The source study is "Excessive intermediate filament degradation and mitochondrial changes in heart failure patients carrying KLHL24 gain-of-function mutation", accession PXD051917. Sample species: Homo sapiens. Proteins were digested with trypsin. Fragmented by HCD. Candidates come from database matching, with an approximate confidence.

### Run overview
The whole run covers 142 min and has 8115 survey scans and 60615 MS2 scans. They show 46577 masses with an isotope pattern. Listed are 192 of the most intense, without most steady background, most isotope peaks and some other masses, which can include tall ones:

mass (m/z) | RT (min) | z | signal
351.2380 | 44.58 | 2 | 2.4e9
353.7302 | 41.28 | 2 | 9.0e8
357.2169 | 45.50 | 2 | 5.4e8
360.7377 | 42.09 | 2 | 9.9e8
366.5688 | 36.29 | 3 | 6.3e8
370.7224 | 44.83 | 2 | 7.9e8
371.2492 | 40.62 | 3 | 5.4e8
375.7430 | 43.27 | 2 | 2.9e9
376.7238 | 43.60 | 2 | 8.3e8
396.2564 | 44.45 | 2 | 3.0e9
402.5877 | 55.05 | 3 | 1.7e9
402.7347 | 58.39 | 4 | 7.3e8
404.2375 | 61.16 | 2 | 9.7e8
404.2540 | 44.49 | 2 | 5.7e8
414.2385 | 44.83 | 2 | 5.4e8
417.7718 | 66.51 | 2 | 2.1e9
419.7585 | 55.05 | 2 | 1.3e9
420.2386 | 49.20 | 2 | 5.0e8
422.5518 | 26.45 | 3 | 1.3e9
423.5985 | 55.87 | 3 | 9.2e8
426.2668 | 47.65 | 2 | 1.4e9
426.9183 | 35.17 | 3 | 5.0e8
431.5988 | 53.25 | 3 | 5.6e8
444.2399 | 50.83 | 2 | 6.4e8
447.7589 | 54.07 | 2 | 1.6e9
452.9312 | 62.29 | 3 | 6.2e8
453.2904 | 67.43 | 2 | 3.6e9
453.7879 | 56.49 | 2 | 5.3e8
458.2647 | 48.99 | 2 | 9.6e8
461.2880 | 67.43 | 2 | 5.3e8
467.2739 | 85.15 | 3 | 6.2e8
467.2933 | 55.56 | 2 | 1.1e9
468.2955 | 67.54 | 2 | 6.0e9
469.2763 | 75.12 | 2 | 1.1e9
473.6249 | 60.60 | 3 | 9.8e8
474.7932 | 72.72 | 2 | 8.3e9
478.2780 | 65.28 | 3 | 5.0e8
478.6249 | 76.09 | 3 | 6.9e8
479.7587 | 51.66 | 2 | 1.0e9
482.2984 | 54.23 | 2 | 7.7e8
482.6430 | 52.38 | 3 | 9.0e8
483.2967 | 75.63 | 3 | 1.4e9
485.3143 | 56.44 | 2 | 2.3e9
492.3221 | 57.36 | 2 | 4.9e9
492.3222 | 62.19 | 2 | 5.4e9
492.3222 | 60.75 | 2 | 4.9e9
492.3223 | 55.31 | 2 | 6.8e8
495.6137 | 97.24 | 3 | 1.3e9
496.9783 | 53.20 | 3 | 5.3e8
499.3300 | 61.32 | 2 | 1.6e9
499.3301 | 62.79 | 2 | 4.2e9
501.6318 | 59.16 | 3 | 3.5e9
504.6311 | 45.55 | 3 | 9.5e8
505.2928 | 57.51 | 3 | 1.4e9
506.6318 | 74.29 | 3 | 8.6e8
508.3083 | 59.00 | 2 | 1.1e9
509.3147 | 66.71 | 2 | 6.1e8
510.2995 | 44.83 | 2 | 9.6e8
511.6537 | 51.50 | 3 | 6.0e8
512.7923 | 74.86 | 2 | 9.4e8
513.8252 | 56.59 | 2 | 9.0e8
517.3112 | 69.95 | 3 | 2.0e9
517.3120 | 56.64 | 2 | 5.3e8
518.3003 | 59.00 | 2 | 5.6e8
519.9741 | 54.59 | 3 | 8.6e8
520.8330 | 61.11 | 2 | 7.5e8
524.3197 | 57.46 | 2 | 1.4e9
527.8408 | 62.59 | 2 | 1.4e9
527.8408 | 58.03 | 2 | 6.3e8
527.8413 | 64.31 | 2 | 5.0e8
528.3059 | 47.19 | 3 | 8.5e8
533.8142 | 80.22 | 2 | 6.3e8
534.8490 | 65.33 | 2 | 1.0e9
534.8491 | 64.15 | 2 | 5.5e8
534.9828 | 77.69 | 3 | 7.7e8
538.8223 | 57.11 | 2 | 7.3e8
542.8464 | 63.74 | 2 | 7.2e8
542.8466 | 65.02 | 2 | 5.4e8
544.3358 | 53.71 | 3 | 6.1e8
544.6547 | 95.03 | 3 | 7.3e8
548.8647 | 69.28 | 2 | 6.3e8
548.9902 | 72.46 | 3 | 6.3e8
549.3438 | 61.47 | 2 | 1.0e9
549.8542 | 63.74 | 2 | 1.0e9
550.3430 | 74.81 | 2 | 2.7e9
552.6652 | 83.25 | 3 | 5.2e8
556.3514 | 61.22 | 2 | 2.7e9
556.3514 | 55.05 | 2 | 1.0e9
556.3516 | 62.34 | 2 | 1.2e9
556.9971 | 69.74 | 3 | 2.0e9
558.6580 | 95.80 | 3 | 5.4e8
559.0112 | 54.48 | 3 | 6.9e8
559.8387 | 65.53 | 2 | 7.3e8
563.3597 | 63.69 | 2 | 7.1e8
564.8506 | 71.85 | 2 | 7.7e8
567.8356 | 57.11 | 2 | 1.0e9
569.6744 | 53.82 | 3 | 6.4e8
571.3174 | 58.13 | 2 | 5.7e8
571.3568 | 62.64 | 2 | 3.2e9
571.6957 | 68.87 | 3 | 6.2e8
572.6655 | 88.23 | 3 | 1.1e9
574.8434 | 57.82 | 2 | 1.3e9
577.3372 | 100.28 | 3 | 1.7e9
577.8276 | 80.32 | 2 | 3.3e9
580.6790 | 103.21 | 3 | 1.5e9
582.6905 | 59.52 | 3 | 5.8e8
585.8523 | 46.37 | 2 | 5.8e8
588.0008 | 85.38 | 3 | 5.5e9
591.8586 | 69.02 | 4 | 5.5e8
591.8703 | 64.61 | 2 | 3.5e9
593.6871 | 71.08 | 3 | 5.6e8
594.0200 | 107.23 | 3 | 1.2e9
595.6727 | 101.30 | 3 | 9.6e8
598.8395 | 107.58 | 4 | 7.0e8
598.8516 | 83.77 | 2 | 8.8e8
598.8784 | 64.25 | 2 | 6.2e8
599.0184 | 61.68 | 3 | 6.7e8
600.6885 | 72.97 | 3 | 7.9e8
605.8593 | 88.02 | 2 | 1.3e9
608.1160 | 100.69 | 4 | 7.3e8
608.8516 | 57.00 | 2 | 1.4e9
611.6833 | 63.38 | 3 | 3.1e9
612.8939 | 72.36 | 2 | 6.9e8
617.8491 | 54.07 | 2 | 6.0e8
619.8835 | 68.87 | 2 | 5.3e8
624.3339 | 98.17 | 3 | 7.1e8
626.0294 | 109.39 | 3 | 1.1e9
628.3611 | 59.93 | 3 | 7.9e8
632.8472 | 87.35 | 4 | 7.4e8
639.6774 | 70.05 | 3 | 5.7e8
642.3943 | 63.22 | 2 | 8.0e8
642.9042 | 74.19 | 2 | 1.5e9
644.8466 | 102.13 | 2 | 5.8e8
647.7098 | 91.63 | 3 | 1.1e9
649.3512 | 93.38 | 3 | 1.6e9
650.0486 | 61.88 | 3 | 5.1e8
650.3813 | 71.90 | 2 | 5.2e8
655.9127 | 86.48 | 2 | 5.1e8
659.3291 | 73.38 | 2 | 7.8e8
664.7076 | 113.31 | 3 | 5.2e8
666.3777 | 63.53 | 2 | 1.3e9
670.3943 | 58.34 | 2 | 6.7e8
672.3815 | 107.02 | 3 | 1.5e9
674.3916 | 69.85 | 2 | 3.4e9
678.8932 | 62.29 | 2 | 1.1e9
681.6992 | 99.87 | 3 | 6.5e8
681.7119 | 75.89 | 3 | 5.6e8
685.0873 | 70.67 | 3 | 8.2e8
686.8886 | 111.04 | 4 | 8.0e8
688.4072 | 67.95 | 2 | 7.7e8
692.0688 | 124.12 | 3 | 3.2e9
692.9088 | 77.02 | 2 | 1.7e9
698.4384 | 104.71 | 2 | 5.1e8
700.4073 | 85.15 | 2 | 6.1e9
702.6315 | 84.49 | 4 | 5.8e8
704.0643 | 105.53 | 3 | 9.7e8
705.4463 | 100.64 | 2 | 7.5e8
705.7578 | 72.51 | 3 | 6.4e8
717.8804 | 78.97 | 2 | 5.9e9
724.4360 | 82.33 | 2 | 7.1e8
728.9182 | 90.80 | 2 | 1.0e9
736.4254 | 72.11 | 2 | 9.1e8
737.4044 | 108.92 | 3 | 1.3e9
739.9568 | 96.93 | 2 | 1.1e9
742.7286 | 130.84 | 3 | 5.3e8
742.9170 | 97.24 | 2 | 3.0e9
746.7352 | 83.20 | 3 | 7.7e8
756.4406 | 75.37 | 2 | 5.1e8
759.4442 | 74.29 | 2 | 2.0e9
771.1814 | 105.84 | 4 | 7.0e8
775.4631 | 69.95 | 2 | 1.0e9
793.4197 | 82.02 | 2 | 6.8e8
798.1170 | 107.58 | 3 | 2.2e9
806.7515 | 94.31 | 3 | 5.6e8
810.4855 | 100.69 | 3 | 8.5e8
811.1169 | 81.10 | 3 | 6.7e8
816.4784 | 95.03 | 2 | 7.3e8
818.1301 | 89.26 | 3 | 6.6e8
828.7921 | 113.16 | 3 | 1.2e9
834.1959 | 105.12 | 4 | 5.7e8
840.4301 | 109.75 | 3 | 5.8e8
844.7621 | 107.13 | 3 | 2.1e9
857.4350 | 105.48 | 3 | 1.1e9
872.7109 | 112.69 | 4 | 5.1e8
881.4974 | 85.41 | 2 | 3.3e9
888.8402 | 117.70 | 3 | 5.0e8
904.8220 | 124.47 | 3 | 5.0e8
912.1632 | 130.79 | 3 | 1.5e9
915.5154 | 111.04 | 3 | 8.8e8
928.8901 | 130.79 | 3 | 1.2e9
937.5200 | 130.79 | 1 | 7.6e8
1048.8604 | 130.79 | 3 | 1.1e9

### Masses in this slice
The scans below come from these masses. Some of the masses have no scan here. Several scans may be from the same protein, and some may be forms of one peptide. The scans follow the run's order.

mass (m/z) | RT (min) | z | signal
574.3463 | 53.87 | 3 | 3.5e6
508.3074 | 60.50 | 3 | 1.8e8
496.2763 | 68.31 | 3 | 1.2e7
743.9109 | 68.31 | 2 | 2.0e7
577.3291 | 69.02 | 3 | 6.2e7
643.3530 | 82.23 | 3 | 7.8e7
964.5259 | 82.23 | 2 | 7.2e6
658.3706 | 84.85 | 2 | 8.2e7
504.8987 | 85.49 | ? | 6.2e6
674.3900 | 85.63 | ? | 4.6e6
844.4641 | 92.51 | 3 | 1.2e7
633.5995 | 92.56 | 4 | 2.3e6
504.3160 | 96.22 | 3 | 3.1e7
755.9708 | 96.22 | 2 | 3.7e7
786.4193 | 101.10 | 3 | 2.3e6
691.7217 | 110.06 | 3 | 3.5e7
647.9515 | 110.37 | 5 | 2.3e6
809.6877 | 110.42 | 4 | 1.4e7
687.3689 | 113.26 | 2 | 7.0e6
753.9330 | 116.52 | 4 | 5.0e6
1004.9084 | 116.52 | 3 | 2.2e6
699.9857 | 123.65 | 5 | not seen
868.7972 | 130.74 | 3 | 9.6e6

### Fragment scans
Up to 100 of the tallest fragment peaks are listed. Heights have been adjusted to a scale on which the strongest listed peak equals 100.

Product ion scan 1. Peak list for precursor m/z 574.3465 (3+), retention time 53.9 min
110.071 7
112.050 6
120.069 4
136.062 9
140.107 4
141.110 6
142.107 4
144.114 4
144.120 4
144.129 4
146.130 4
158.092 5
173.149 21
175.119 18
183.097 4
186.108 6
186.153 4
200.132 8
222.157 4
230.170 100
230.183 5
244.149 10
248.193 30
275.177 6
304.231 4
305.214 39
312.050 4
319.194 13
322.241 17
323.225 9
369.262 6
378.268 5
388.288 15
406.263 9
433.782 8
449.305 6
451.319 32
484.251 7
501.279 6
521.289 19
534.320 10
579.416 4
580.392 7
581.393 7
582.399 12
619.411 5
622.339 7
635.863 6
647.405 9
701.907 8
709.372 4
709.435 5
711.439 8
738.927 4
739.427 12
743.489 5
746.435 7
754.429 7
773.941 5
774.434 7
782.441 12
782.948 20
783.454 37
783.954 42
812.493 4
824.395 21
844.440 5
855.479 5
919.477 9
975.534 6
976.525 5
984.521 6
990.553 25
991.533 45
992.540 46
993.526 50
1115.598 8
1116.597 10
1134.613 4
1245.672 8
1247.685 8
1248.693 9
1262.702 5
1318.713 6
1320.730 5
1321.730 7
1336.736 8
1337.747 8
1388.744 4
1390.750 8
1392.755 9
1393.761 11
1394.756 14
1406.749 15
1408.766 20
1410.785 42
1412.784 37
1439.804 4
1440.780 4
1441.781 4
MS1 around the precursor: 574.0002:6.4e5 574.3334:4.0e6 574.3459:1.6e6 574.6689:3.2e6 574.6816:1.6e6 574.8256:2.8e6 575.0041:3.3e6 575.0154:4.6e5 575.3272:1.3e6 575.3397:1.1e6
Top hit: (+304.21)-K(+304.21)ETSTDK(+304.21), probability 0.90
Protein: Titin (TTN, Q8WZ42)
Identified fragments:
whole tag 305.214
b(1)++ 369.262
b(2)++ 433.782
y(1) 451.319
y(6)-NH3++ 484.251
b(6)++ 635.863
y(4) 754.429
y(5) 855.479
y(6) 984.521

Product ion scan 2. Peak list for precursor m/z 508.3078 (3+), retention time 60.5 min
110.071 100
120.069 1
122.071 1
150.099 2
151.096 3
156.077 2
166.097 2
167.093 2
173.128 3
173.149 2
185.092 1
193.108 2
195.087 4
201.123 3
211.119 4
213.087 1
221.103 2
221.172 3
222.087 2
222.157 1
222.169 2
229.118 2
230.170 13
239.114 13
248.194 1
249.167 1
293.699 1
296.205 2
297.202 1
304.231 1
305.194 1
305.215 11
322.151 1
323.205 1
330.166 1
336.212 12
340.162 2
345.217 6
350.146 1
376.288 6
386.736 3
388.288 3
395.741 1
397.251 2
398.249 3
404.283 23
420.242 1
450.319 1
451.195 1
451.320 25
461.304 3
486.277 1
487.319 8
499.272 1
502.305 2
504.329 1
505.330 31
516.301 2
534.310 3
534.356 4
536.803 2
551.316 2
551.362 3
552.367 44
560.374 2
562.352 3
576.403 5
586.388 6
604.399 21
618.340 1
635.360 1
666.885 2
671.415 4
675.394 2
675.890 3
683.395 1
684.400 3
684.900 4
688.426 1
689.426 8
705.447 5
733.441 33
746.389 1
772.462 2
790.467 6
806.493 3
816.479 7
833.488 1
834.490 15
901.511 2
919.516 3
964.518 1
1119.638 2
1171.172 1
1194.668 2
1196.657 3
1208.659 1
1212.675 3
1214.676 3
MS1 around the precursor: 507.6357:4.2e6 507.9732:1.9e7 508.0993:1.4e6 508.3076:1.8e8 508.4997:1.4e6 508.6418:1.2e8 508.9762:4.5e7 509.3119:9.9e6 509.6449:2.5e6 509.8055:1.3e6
Top hit: (+304.21)-VTVETHTK(+304.21), probability 0.99
Protein: Titin (TTN, Q8WZ42)
Identified fragments:
imm(H) 110.071
internal TV-CO 173.128
internal TV 201.123
internal TH-CO 211.119
internal TH-H2O 221.103
internal VE 229.118
internal TH 239.114
whole tag 305.215
internal THT-H2O 322.151
internal TVE 330.166
y(3)-H2O++ 336.212
internal THT 340.162
y(3)++ 345.217
a(1) 376.288
y(4)-H2O++ 386.736
y(4)++ 395.741
b(1) 404.283
y(1) 451.320
b(6)++ 486.277
b(2)-H2O 487.319
precursor-H2O+++ 502.305
b(2) 505.330
y(2)-H2O 534.356
b(7)++ 536.803
y(7)-H2O++ 551.316
y(2) 552.367
a(3) 576.403
b(3)-H2O 586.388
b(3) 604.399
y(3)-H2O 671.415
y(3) 689.426
a(4) 705.447
b(4) 733.441
y(4)-H2O 772.462
y(4) 790.467
a(5) 806.493
b(5)-H2O 816.479
b(5) 834.490
y(5)-H2O 901.511
y(5) 919.516
y(7) 1119.638

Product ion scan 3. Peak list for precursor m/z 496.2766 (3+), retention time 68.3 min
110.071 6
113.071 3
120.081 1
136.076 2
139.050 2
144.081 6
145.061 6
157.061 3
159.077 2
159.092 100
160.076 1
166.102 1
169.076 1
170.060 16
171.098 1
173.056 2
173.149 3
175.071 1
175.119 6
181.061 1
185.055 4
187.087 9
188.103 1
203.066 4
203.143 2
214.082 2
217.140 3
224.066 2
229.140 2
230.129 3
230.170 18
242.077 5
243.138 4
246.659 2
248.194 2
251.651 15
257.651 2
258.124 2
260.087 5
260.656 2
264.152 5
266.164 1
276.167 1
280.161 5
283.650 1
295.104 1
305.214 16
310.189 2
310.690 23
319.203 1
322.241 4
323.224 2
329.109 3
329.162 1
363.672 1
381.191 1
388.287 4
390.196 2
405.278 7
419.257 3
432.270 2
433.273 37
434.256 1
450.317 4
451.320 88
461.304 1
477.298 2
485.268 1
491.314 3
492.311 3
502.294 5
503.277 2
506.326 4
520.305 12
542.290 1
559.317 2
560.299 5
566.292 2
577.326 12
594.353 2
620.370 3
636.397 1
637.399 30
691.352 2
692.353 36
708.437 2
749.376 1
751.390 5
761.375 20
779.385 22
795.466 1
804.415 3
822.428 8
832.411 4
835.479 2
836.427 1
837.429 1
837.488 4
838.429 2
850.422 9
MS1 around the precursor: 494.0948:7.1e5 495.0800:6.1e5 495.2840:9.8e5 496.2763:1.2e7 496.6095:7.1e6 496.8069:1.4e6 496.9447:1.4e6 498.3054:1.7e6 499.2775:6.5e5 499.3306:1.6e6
Top hit: (+304.21)-QSGDSAWK(+304.21), probability 0.99
Protein: Titin (TTN, Q8WZ42)
Identified fragments:
internal SG 145.061
internal SA 159.077
imm(W) 159.092
internal GD 173.056
internal DS-CO 175.071
internal DS-H2O 185.055
internal DS 203.066
internal AW-CO 230.129
internal SGD-H2O 242.077
internal AW 258.124
internal SGD 260.087
whole tag 305.214
y(2)-NH3++ 310.690
y(2)++ 319.203
a(1) 405.278
b(1) 433.273
y(1) 451.320
a(2) 492.311
b(2)-H2O 502.294
b(2)-NH3 503.277
b(2) 520.305
b(3)-H2O 559.317
b(3)-NH3 560.299
b(3) 577.326
y(2)-NH3 620.370
y(2) 637.399
b(4) 692.353
y(3) 708.437
a(5) 751.390
b(5)-H2O 761.375
b(5) 779.385
y(4) 795.466
a(6) 822.428
b(6)-H2O 832.411
b(6) 850.422

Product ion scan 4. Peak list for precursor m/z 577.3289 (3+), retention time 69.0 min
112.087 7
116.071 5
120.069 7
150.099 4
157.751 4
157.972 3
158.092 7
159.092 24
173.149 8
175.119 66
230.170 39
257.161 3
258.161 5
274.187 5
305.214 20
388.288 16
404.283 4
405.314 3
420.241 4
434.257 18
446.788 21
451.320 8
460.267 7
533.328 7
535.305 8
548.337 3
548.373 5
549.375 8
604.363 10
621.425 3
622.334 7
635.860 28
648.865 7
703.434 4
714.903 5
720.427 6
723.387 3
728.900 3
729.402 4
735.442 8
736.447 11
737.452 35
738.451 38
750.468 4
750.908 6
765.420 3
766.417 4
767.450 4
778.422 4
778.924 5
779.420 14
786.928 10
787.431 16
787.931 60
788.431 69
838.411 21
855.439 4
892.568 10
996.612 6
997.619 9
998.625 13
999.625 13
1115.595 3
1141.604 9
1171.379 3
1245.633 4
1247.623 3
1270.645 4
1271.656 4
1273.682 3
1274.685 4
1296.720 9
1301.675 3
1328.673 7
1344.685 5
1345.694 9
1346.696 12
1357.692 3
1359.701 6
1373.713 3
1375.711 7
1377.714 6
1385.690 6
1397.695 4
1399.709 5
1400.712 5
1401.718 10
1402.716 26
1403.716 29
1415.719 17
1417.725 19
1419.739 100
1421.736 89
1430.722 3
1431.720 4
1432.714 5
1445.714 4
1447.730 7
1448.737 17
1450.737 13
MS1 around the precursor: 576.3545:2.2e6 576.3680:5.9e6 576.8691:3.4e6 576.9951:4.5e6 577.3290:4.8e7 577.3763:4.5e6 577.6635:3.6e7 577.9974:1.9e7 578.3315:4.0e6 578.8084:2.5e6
Top hit: (+304.21)-ETSTDK(+304.21)WVR, probability 0.99
Protein: Titin (TTN, Q8WZ42)
Identified fragments:
imm(R-NH3) 112.087
y(1)-NH3 158.092
imm(W) 159.092
y(1) 175.119
y(2)-NH3 257.161
y(2) 274.187
whole tag 305.214
b(1) 434.257
y(4)++ 446.788
y(3) 460.267
b(2) 535.305
b(3) 622.334
b(6)++ 635.860
y(8)++ 648.865
b(4) 723.387
b(7)++ 728.900
b(7)++ isotope 729.402
b(5) 838.411
y(4) 892.568
y(8) 1296.720

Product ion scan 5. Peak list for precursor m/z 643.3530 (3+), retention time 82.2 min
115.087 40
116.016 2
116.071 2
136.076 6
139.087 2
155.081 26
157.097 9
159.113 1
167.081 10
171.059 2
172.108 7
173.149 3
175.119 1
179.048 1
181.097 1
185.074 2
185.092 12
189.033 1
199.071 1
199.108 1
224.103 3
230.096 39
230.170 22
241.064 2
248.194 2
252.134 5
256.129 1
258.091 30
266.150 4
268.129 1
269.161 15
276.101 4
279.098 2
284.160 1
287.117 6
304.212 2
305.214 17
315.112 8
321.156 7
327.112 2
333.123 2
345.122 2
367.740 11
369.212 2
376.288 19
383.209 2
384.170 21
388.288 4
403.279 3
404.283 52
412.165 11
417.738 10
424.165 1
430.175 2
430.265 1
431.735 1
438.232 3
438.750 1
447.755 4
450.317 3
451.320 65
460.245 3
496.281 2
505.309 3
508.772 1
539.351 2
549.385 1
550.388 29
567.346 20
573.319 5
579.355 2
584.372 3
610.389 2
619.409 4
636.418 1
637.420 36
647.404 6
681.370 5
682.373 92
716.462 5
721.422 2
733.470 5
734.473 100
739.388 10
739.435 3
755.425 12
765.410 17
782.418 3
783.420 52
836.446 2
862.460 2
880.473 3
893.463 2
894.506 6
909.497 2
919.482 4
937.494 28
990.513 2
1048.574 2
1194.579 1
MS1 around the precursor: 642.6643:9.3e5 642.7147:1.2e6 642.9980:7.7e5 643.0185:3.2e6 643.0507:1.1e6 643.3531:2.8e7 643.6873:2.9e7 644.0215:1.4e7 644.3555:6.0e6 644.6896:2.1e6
Top hit: (+304.21)-VYDTPGPC(+57.02)PSVK(+304.21), probability 0.99
Protein: Titin (TTN, Q8WZ42)
Identified fragments:
imm(Y) 136.076
internal PG 155.081
internal PS-CO 157.097
internal PS-H2O 167.081
internal TP-H2O 181.097
internal PS 185.092
internal TP 199.108
internal PC(+57.02)-CO 230.096
internal PGP 252.134
internal TPG 256.129
internal PC(+57.02) 258.091
internal PSV-H2O 266.150
internal YD 279.098
internal PSV 284.160
whole tag 305.214
internal GPC(+57.02) 315.112
internal C(+57.02)PS-H2O 327.112
internal C(+57.02)PS 345.122
y(4)++ 367.740
a(1) 376.288
b(1) 404.283
internal PGPC(+57.02) 412.165
y(5)-H2O++ 438.750
y(5)++ 447.755
y(1) 451.320
y(6)++ 496.281
a(2) 539.351
y(2) 550.388
b(2) 567.346
y(8)++ 573.319
y(3)-H2O 619.409
y(3) 637.420
b(3) 682.373
y(4)-H2O 716.462
y(4) 734.473
a(4) 755.425
b(4)-H2O 765.410
b(4) 783.420
b(5)-H2O 862.460
b(5) 880.473
y(5) 894.506
a(6) 909.497
b(6)-H2O 919.482
b(6) 937.494
y(7) 1048.574
b(8) 1194.579

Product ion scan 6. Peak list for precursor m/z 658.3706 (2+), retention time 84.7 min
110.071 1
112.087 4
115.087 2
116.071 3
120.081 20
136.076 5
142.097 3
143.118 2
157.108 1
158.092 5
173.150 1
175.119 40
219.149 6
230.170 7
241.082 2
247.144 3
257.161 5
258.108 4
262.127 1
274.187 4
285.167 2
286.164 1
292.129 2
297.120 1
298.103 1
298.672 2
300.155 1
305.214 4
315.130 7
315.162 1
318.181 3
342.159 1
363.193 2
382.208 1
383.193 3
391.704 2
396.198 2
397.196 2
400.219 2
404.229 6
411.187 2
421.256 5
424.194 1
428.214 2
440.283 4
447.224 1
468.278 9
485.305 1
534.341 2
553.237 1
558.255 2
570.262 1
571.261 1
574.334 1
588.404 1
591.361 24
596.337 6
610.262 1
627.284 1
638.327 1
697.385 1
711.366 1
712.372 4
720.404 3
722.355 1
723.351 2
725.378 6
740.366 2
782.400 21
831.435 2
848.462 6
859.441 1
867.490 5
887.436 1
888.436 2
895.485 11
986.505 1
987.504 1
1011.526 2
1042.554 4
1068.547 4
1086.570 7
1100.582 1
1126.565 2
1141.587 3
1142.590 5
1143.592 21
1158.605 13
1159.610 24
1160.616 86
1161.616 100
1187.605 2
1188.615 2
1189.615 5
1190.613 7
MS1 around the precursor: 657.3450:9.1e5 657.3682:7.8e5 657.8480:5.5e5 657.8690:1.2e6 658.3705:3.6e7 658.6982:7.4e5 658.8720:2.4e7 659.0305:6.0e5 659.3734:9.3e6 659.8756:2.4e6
Top hit: (+304.21)-YQEGIFVR, probability 0.99
Protein: Titin (TTN, Q8WZ42)
Identified fragments:
imm(R-NH3) 112.087
imm(F) 120.081
imm(Y) 136.076
y(1)-H2O 157.108
y(1)-NH3 158.092
y(1) 175.119
y(2)-NH3 257.161
y(2) 274.187
internal QEG-H2O 297.120
internal EGI 300.155
whole tag 305.214
internal QEG 315.130
internal GIF 318.181
y(3)-NH3 404.229
y(3) 421.256
internal QEGI 428.214
a(1) 440.283
internal EGIF 447.224
b(1) 468.278
y(4) 534.341
y(5)-NH3 574.334
y(5) 591.361
b(2) 596.337
a(3) 697.385
y(6) 720.404
b(3) 725.378
b(4) 782.400
y(7)-NH3 831.435
y(7) 848.462
a(5) 867.490
b(5) 895.485
b(6) 1042.554

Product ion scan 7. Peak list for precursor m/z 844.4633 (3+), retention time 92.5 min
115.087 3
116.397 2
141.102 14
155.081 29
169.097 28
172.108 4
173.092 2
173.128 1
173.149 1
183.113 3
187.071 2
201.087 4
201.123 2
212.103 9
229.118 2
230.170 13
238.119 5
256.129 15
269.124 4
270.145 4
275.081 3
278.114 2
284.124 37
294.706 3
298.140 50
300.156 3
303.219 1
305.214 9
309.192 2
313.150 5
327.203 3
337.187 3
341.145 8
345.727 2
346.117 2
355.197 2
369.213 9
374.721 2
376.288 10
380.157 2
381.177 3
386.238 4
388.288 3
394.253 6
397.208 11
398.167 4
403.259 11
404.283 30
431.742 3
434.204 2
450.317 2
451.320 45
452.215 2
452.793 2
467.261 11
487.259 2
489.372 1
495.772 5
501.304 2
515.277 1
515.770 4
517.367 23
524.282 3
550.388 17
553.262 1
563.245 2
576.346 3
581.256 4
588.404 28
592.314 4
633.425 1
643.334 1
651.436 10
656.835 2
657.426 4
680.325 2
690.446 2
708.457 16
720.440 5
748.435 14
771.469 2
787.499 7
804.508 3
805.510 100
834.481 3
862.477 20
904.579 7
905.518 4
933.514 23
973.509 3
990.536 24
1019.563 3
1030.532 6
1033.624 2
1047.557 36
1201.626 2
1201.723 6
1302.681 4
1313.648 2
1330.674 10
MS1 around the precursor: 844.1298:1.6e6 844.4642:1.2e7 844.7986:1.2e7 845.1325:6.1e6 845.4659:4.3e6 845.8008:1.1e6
Top hit: (+304.21)-VLAC(+57.02)NAGGPGEPAEVPGTVK(+304.21), probability 0.99
Protein: Titin (TTN, Q8WZ42)
Identified fragments:
internal PA-CO 141.102
internal GP 155.081
internal PA 169.097
internal AE-CO 173.092
internal TV-CO 173.128
internal TV-H2O 183.113
internal GE 187.071
internal AE 201.087
internal TV 201.123
internal GGP 212.103
internal EV 229.118
internal PGT-H2O 238.119
internal PGT 256.129
internal GGPG 269.124
internal C(+57.02)N 275.081
internal PGE 284.124
internal EPA 298.140
internal AEV 300.156
whole tag 305.214
internal GPGE 341.145
y(4)-H2O++ 345.727
internal AC(+57.02)N 346.117
internal VPGT 355.197
a(1) 376.288
internal PGEP 381.177
y(5)-H2O++ 394.253
internal PAEV 397.208
y(5)++ 403.259
b(1) 404.283
y(1) 451.320
internal PGEPA 452.215
y(6)++ 452.793
a(2) 489.372
b(2) 517.367
y(2) 550.388
internal PGEPAE 581.256
b(3) 588.404
y(3)-H2O 633.425
y(3) 651.436
y(4)-H2O 690.446
y(4) 708.457
a(4) 720.440
b(4) 748.435
y(5)-H2O 787.499
y(5) 805.510
a(5) 834.481
b(5) 862.477
y(6) 904.579
a(6) 905.518
b(6) 933.514
b(7)-NH3 973.509
b(7) 990.536
a(8) 1019.563
b(8)-NH3 1030.532
y(7) 1033.624
b(8) 1047.557
b(10) 1201.626
a(11) 1302.681
b(11)-NH3 1313.648
b(11) 1330.674

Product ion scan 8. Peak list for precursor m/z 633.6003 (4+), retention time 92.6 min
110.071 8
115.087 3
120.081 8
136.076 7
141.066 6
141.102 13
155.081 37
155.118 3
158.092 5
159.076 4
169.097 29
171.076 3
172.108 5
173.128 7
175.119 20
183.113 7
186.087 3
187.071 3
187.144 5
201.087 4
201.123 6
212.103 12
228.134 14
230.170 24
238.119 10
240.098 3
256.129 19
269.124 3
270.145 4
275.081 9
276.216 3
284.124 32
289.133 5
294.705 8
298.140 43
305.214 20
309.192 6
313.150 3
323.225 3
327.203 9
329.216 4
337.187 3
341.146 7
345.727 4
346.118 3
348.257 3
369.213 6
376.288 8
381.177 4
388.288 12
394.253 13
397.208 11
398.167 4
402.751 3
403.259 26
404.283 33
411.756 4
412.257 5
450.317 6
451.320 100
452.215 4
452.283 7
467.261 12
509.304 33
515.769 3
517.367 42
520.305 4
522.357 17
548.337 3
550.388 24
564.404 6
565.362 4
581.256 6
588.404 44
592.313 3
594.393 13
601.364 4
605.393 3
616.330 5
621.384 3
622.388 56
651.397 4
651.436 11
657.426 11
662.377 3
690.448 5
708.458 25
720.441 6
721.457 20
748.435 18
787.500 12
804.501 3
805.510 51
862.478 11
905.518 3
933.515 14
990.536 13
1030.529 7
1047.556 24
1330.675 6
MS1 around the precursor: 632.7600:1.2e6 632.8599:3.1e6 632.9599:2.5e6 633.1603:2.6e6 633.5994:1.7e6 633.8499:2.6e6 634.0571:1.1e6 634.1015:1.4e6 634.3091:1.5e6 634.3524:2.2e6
The same neutral mass as scan 7, at another charge and at about the same time. The peaks in common include scan 7's b(8), b(11), y(1), y(2), y(3), y(4), y(5) and y(5)++.
Top hit: (+304.21)-VLAC(+57.02)NAGGPGEPAEVPGTVK(+304.21), probability 0.99
Protein: Titin (TTN, Q8WZ42)
Identified fragments:
internal GT-H2O 141.066
internal PA-CO 141.102
internal GP 155.081
internal NA-CO 158.092
internal GT 159.076
internal PA 169.097
internal TV-CO 173.128
internal TV-H2O 183.113
internal NA 186.087
internal GE 187.071
internal AE 201.087
internal TV 201.123
internal GGP 212.103
internal PGT-H2O 238.119
internal PGT 256.129
internal GGPG 269.124
internal C(+57.02)N 275.081
internal PGE 284.124
internal EPA 298.140
whole tag 305.214
internal GPGE 341.146
y(4)-H2O++ 345.727
internal AC(+57.02)N 346.118
a(1) 376.288
internal PGEP 381.177
y(5)-H2O++ 394.253
internal PAEV 397.208
y(5)++ 403.259
b(1) 404.283
y(1) 451.320
internal PGEPA 452.215
b(2) 517.367
y(2) 550.388
internal PGEPAE 581.256
b(3) 588.404
y(9)++ 601.364
y(3) 651.436
y(4)-H2O 690.448
y(4) 708.458
a(4) 720.441
b(4) 748.435
y(5)-H2O 787.500
y(5) 805.510
b(5) 862.478
a(6) 905.518
b(6) 933.515
b(7) 990.536
b(8)-NH3 1030.529
b(8) 1047.556
b(11) 1330.675

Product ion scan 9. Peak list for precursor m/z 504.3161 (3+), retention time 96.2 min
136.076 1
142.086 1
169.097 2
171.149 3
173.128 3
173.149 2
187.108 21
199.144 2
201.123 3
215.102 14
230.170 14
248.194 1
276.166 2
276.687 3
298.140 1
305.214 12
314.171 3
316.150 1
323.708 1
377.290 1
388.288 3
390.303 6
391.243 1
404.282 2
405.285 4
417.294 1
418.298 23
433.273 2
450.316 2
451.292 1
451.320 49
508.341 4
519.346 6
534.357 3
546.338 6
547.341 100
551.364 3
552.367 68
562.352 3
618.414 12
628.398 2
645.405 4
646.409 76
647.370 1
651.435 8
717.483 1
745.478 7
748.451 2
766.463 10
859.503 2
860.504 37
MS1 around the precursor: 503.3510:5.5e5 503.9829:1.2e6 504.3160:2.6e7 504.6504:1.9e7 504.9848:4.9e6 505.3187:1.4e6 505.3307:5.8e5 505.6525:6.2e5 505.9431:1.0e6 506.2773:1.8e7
Top hit: (+304.21)-LEVVDVTK(+304.21), probability 0.99
Protein: Titin (TTN, Q8WZ42)
Identified fragments:
internal VV-CO 171.149
internal VT-CO 173.128
internal VD-CO 187.108
internal VV 199.144
internal VT 201.123
internal VD 215.102
y(2)++ 276.687
internal DVT-H2O 298.140
whole tag 305.214
internal VVD 314.171
internal DVT 316.150
a(1) 390.303
b(1) 418.298
y(5)++ 433.273
y(1) 451.320
a(2) 519.346
y(2)-H2O 534.357
b(2) 547.341
y(2) 552.367
a(3) 618.414
b(3)-H2O 628.398
b(3) 646.409
y(3) 651.435
a(4) 717.483
b(4) 745.478
y(4)-H2O 748.451
y(4) 766.463
b(5) 860.504

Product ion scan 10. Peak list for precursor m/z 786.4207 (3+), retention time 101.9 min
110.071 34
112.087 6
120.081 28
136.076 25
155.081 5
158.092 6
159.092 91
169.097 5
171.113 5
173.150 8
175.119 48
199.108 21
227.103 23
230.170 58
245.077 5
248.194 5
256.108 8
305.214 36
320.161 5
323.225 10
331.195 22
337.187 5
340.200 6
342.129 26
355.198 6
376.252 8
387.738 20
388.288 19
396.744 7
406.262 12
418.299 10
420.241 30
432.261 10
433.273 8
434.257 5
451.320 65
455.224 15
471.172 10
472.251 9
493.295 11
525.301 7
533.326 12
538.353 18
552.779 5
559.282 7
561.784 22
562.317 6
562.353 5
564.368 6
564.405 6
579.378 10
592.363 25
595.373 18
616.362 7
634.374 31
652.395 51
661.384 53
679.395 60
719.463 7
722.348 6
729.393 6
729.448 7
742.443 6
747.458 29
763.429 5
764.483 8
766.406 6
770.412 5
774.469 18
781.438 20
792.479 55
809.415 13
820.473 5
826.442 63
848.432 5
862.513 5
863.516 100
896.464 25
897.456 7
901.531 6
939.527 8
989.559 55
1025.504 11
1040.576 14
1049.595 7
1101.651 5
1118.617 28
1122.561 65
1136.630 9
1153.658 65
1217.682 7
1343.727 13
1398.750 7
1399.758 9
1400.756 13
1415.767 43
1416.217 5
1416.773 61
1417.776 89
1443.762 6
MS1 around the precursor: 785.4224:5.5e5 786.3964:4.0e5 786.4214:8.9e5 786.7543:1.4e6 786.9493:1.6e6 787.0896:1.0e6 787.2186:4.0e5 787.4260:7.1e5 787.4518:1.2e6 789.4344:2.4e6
Top hit: (+304.21)-TSVSLAWSVPEDEGGSK(+304.21), probability 0.99
Protein: Titin (TTN, Q8WZ42)
Identified fragments:
imm(W) 159.092
internal PE-CO 199.108
internal PE 227.103
internal ED 245.077
whole tag 305.214
internal PED 342.129
b(1) 406.262
y(1) 451.320
internal PEDE 471.172
b(2) 493.295
y(2) 538.353
y(8)-H2O++ 552.779
y(8)++ 561.784
a(3) 564.368
b(3) 592.363
y(3) 595.373
y(4) 652.395
b(4)-H2O 661.384
b(4) 679.395
y(5)-H2O 763.429
a(5) 764.483
b(5)-H2O 774.469
y(5) 781.438
b(5) 792.479
b(6) 863.516
y(6) 896.464
y(7) 1025.504
b(7) 1049.595
b(8)-H2O 1118.617
y(8) 1122.561
b(8) 1136.630
b(9)-H2O 1217.682
Likely co-fragmented peptide: (+304.21)-DLTIPGLSPAER (2+), giving y(1) 175.119, y(4) 472.251, b(2) 533.326, y(5) 559.282, b(3) 634.374, y(7) 729.393, b(4) 747.458, y(8) 826.442, b(6) 901.531, y(9) 939.527, y(10) 1040.576, b(8) 1101.651, y(11) 1153.658

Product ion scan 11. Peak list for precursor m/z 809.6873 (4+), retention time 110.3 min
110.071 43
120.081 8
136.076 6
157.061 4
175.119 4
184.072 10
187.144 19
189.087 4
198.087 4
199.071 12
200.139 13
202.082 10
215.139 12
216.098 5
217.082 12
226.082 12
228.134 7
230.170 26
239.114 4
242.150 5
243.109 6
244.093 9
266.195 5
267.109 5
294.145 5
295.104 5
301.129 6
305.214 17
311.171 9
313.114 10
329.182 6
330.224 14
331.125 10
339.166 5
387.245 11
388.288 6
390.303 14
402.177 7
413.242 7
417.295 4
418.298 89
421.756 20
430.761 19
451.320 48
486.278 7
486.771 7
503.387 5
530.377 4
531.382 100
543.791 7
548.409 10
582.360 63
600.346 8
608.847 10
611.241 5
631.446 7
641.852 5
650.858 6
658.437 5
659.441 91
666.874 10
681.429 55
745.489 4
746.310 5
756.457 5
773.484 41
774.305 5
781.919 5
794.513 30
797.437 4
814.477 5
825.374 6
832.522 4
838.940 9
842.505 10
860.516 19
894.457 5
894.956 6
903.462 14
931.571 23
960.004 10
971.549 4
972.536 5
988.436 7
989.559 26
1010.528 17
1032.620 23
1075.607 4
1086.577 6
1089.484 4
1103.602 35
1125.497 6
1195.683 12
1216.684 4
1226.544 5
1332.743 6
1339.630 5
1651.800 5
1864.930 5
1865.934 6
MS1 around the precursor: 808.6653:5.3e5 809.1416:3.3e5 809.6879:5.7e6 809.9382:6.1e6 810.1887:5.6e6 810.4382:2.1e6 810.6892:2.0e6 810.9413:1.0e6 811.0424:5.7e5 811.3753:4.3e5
Top hit: (+304.21)-LLQNSENITIENTEHYTHLVMK(+304.21), probability 0.99
Protein: Titin (TTN, Q8WZ42)
Identified fragments:
imm(H) 110.071
imm(Y) 136.076
internal NS-H2O 184.072
internal IT-CO 187.144
internal SE-CO 189.087
internal NT-H2O 198.087
internal SE-H2O 199.071
internal NI-CO 200.139
internal NS 202.082
internal IT 215.139
internal NT 216.098
internal SE 217.082
internal EN-H2O 226.082
internal NI 228.134
internal TH 239.114
internal LQ 242.150
internal QN 243.109
internal EN 244.093
internal EH 267.109
internal HY 301.129
whole tag 305.214
internal NIT-H2O 311.171
internal NSE-H2O 313.114
internal NIT 329.182
internal NSE 331.125
a(1) 390.303
internal HYT 402.177
b(1) 418.298
y(1) 451.320
a(2) 503.387
b(2) 531.382
y(2) 582.360
a(3) 631.446
b(3) 659.441
y(8)++ 666.874
y(3) 681.429
a(4) 745.489
b(4)-NH3 756.457
b(4) 773.484
y(10)++ 781.919
y(4) 794.513
a(5) 832.522
y(11)++ 838.940
b(5)-H2O 842.505
b(5) 860.516
y(12)-H2O++ 894.457
y(12)-NH3++ 894.956
y(12)++ 903.462
y(5) 931.571
y(13)++ 960.004
b(6)-H2O 971.549
b(6)-NH3 972.536
b(6) 989.559
y(14)++ 1010.528
y(6) 1032.620
a(7) 1075.607
b(7)-NH3 1086.577
b(7) 1103.602
y(7) 1195.683
b(8) 1216.684
y(8) 1332.743

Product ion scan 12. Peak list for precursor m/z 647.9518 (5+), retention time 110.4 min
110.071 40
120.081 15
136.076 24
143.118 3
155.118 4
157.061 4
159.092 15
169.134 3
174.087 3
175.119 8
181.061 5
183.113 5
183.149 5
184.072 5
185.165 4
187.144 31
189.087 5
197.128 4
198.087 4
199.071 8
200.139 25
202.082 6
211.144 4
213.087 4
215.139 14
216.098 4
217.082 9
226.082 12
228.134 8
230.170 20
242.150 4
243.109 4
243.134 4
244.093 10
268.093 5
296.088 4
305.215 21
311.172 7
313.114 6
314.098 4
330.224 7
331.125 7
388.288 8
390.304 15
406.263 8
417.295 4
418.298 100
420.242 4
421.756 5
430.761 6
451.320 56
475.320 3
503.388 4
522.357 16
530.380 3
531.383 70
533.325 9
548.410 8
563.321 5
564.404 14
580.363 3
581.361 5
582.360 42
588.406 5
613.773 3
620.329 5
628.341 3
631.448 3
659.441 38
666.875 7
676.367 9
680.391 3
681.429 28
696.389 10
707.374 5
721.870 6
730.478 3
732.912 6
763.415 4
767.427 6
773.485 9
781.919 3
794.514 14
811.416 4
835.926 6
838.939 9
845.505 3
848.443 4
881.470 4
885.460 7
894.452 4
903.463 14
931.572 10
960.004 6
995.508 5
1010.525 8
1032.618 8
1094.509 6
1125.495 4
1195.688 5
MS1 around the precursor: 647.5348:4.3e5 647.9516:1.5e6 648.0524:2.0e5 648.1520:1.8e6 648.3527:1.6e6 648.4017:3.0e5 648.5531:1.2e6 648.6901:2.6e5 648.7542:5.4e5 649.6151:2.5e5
The same neutral mass as scan 11, at another charge and at about the same time. Recurring here: that scan's y(6), y(7), y(8)++, y(10)++, y(11)++, y(12)++, y(13)++ and y(14)++.
Top hit: (+304.21)-LLQNSENITIENTEHYTHLVMK(+304.21), probability 0.99
Protein: Titin (TTN, Q8WZ42)
Identified fragments:
imm(H) 110.071
imm(Y) 136.076
internal NS-CO 174.087
internal NS-H2O 184.072
internal IT-CO 187.144
internal SE-CO 189.087
internal IT-H2O 197.128
internal NT-H2O 198.087
internal SE-H2O 199.071
internal NI-CO 200.139
internal NS 202.082
internal IT 215.139
internal NT 216.098
internal SE 217.082
internal EN-H2O 226.082
internal NI 228.134
internal LQ 242.150
internal QN 243.109
internal IE 243.134
internal EN 244.093
whole tag 305.215
internal NSE-H2O 313.114
internal NSE 331.125
a(1) 390.304
b(1) 418.298
y(1) 451.320
a(2) 503.388
b(2) 531.383
y(2) 582.360
a(3) 631.448
b(3) 659.441
y(8)++ 666.875
y(3) 681.429
b(4) 773.485
y(10)++ 781.919
y(4) 794.514
y(11)++ 838.939
b(20)+++ 885.460
y(12)-H2O++ 894.452
y(12)++ 903.463
y(5) 931.572
y(13)++ 960.004
y(14)++ 1010.525
y(6) 1032.618
y(7) 1195.688

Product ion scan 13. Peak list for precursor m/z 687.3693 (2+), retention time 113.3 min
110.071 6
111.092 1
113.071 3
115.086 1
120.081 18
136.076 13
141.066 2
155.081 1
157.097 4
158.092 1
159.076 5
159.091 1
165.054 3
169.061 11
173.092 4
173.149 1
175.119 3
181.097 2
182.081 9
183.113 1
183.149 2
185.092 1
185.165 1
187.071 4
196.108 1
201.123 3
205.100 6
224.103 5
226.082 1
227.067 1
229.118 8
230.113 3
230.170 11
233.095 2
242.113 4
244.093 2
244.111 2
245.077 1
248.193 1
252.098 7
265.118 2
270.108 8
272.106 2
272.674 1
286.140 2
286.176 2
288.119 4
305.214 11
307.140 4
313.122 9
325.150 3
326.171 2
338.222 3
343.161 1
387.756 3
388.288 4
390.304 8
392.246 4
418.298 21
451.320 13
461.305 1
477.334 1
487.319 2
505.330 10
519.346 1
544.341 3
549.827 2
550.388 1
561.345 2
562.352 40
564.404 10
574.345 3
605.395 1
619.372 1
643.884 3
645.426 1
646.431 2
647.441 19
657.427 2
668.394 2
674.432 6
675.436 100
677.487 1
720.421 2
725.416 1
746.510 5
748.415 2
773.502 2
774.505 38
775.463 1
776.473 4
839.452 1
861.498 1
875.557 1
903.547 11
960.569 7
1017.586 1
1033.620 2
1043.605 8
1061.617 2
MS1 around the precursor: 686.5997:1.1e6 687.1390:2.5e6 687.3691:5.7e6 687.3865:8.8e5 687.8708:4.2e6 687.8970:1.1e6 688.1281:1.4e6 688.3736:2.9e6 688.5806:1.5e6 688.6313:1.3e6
Top hit: (+304.21)-ISGLVEGTMY, probability 0.99
Protein: Titin (TTN, Q8WZ42)
Identified fragments:
imm(Y) 136.076
internal GT-H2O 141.066
internal GT 159.076
internal EG-H2O 169.061
y(1) 182.081
internal EG 187.071
internal VE-CO 201.123
internal TM-CO 205.100
internal VE 229.118
internal TM 233.095
internal EGT-H2O 270.108
internal VEG 286.140
internal EGT 288.119
whole tag 305.214
y(2) 313.122
a(1) 390.304
b(1) 418.298
a(2) 477.334
b(2)-H2O 487.319
b(2) 505.330
b(3)-H2O 544.341
b(3) 562.352
a(4) 647.441
b(4)-H2O 657.427
b(4) 675.436
a(5) 746.510
b(5) 774.505
a(6) 875.557
b(6) 903.547
b(7) 960.569
a(8) 1033.620
b(8)-H2O 1043.605
b(8) 1061.617

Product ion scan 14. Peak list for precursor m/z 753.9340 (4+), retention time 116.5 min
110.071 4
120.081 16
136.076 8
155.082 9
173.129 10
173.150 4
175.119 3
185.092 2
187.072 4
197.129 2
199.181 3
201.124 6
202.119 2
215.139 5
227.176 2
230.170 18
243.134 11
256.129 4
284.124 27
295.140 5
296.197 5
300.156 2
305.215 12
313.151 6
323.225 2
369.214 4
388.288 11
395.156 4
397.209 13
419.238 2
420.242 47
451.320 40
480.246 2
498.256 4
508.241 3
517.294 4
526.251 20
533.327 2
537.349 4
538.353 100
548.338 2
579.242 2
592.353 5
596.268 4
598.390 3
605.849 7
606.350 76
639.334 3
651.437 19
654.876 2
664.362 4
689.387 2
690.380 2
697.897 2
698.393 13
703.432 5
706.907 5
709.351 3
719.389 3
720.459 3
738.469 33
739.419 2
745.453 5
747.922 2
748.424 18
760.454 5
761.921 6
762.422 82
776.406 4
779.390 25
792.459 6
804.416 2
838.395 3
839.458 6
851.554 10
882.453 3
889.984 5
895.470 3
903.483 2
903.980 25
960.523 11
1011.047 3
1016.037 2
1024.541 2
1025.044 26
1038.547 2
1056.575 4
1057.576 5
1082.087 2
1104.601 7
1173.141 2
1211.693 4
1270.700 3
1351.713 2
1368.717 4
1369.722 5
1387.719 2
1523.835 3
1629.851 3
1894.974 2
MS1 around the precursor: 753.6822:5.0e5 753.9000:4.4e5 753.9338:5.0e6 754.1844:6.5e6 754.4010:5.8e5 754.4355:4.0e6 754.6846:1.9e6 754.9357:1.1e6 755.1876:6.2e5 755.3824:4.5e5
Top hit: (+304.21)-DPFDK(+304.21)PSQPGELEILSISK(+304.21), probability 0.99
Protein: Titin (TTN, Q8WZ42)
Identified fragments:
imm(F) 120.081
internal PG 155.082
internal LS-CO 173.129
internal PS 185.092
internal GE 187.072
internal IL-CO 199.181
internal LS 201.124
internal EL-CO 215.139
internal IL 227.176
internal EL 243.134
internal PGE 284.124
internal PSQ-H2O 295.140
internal GEL 300.156
whole tag 305.215
internal PSQ 313.151
internal PGEL 397.209
b(1) 420.242
y(1) 451.320
b(2) 517.294
internal PGELE 526.251
y(2) 538.353
internal DK(+304.21) 548.338
internal PSQPGE 596.268
b(5)++ 606.350
internal PGELEI 639.334
y(3) 651.437
b(6)++ 654.876
b(3) 664.362
b(7)-H2O++ 689.387
b(7)++ 698.393
y(4)-H2O 720.459
y(4) 738.469
internal K(+304.21)PSQ 745.453
b(8)++ 762.422
b(4) 779.390
internal PFDK(+304.21) 792.459
b(10)++ 839.458
y(5) 851.554
b(11)-NH3++ 895.470
b(11)++ 903.980
b(12)++ 960.523
b(13)-H2O++ 1016.037
b(13)++ 1025.044
b(16)-NH3++ 1173.141
b(5) 1211.693
b(8) 1523.835

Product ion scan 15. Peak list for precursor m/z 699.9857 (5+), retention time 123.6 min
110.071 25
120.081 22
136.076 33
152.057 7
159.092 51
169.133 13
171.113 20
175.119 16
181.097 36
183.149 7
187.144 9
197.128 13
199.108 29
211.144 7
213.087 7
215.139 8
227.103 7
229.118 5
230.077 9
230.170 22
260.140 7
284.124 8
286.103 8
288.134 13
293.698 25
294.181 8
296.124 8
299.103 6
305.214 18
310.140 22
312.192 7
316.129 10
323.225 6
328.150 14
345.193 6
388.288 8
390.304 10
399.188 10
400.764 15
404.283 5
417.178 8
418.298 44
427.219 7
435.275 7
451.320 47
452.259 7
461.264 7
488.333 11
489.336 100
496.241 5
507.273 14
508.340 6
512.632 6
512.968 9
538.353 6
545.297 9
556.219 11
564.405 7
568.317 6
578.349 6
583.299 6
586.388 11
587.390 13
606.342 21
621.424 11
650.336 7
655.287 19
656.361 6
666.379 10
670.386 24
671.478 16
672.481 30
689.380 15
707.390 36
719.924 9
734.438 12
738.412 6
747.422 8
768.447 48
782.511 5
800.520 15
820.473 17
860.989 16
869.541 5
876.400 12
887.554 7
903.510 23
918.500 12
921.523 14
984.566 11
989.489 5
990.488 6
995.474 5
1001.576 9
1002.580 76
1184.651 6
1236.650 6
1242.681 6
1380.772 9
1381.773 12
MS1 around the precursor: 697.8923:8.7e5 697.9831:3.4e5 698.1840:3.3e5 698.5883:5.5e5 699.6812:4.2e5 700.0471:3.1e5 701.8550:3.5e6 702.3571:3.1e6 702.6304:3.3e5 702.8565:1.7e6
Top hit: (+304.21)-DSVTITWEIPTIDGGAPVNNYIVEK(+304.21)R, probability 0.90
Protein: Titin (TTN, Q8WZ42)
Identified fragments:
imm(Y) 136.076
imm(W) 159.092
y(1) 175.119
internal DGG 230.077
internal IPT-H2O 294.181
whole tag 305.214
internal IPT 312.192
internal TWE 417.178
internal PTID 427.219
b(2) 507.273
y(10)+++ 512.632
y(10)+++ isotope 512.968
a(3) 578.349
b(3) 606.342
y(8)++ 670.386
b(4)-H2O 689.380
b(4) 707.390
y(9)++ 719.924
y(10)++ 768.447
b(5) 820.473
y(13)++ 860.989
b(6)-H2O 903.510
y(14)++ 918.500
b(6) 921.523
b(8) 1236.650

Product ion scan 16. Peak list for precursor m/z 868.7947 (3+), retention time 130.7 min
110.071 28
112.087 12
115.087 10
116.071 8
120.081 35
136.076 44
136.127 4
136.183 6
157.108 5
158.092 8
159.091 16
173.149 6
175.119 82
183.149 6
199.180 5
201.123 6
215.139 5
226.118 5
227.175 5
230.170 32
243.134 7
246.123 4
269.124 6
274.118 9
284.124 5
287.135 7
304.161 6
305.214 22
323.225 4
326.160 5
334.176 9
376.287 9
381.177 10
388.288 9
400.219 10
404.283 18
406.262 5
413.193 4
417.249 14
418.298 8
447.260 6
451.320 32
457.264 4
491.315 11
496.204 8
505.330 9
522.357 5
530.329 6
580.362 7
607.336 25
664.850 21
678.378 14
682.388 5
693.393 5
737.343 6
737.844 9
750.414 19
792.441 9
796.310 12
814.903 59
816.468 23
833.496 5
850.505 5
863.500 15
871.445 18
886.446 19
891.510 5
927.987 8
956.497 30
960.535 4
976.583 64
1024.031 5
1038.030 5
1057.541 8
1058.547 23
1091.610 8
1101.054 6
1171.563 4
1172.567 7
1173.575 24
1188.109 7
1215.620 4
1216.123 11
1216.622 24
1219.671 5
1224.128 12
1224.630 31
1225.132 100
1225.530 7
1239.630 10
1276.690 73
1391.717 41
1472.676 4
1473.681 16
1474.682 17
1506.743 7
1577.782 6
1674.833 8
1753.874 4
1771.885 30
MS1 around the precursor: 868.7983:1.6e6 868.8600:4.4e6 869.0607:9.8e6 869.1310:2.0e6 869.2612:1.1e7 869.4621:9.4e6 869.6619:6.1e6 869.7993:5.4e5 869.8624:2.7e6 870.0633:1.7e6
Top hit: (+304.21)-VSWRPPADDGGADILGYILER, probability 0.99
Protein: Titin (TTN, Q8WZ42)
Identified fragments:
imm(R-NH3) 112.087
imm(Y) 136.076
y(1)-H2O 157.108
y(1)-NH3 158.092
imm(W) 159.091
y(1) 175.119
internal IL-CO 199.180
internal LE-CO 215.139
internal IL 227.175
internal LE 243.134
internal SW-CO 246.123
internal SW 274.118
internal PAD 284.124
y(2)-NH3 287.135
y(2) 304.161
whole tag 305.214
internal LGY 334.176
a(1) 376.287
internal PPAD 381.177
y(3)-NH3 400.219
b(1) 404.283
y(3) 417.249
internal ILGY 447.260
b(5)-NH3++ 457.264
b(2) 491.315
internal PPADD 496.204
y(4) 530.329
b(8)++ 607.336
b(9)++ 664.850
y(5) 693.393
y(6) 750.414
b(13)++ 814.903
b(4)-NH3 816.468
b(4) 833.496
y(7) 863.500
b(14)++ 871.445
y(17)++ 886.446
b(15)++ 927.987
b(16)++ 956.497
y(8) 976.583
b(17)++ 1038.030
y(19)++ 1057.541
y(9) 1091.610
y(20)++ 1101.054
y(11) 1219.671
y(12) 1276.690
y(13) 1391.717
y(14) 1506.743
y(15) 1577.782
y(16) 1674.833
y(17)-H2O 1753.874
y(17) 1771.885

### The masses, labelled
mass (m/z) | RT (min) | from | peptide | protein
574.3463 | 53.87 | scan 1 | (+304.21)-K(+304.21)ETSTDK(+304.21) | TTN
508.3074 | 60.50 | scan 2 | (+304.21)-VTVETHTK(+304.21) | TTN
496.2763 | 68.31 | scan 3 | (+304.21)-QSGDSAWK(+304.21) | TTN
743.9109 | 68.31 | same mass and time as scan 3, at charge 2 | (+304.21)-QSGDSAWK(+304.21) | TTN
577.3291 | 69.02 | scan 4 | (+304.21)-ETSTDK(+304.21)WVR | TTN
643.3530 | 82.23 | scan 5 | (+304.21)-VYDTPGPC(+57.02)PSVK(+304.21) | TTN
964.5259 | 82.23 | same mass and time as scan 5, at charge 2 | (+304.21)-VYDTPGPC(+57.02)PSVK(+304.21) | TTN
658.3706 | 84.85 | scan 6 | (+304.21)-YQEGIFVR | TTN
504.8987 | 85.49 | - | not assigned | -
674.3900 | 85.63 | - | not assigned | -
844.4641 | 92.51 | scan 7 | (+304.21)-VLAC(+57.02)NAGGPGEPAEVPGTVK(+304.21) | TTN
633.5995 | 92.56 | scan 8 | (+304.21)-VLAC(+57.02)NAGGPGEPAEVPGTVK(+304.21) | TTN
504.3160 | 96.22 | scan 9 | (+304.21)-LEVVDVTK(+304.21) | TTN
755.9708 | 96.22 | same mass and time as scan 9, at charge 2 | (+304.21)-LEVVDVTK(+304.21) | TTN
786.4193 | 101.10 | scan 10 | (+304.21)-TSVSLAWSVPEDEGGSK(+304.21) | TTN
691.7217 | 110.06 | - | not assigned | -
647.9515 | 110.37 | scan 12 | (+304.21)-LLQNSENITIENTEHYTHLVMK(+304.21) | TTN
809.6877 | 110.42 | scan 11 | (+304.21)-LLQNSENITIENTEHYTHLVMK(+304.21) | TTN
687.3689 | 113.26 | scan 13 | (+304.21)-ISGLVEGTMY | TTN
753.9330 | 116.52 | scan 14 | (+304.21)-DPFDK(+304.21)PSQPGELEILSISK(+304.21) | TTN
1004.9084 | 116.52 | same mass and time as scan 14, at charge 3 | (+304.21)-DPFDK(+304.21)PSQPGELEILSISK(+304.21) | TTN
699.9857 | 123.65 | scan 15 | (+304.21)-DSVTITWEIPTIDGGAPVNNYIVEK(+304.21)R | TTN
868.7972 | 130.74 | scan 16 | (+304.21)-VSWRPPADDGGADILGYILER | TTN

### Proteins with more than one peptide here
- Scans 1, 2, 3, 4, 5, 6, 7, 8, 9, 10, 11, 12, 13, 14, 15 and 16: 14 peptides of Titin (TTN, Q8WZ42). These scans cover residues 30461-30472, 30479-30504, 30525-30534, 30568-30575, 30712-30719, 30974-30990, 31034-31053, 31069-31076, 31174-31194, 31296-31305, 31353-31371, 31398-31405 and 31595-31616 of its 34350 residues.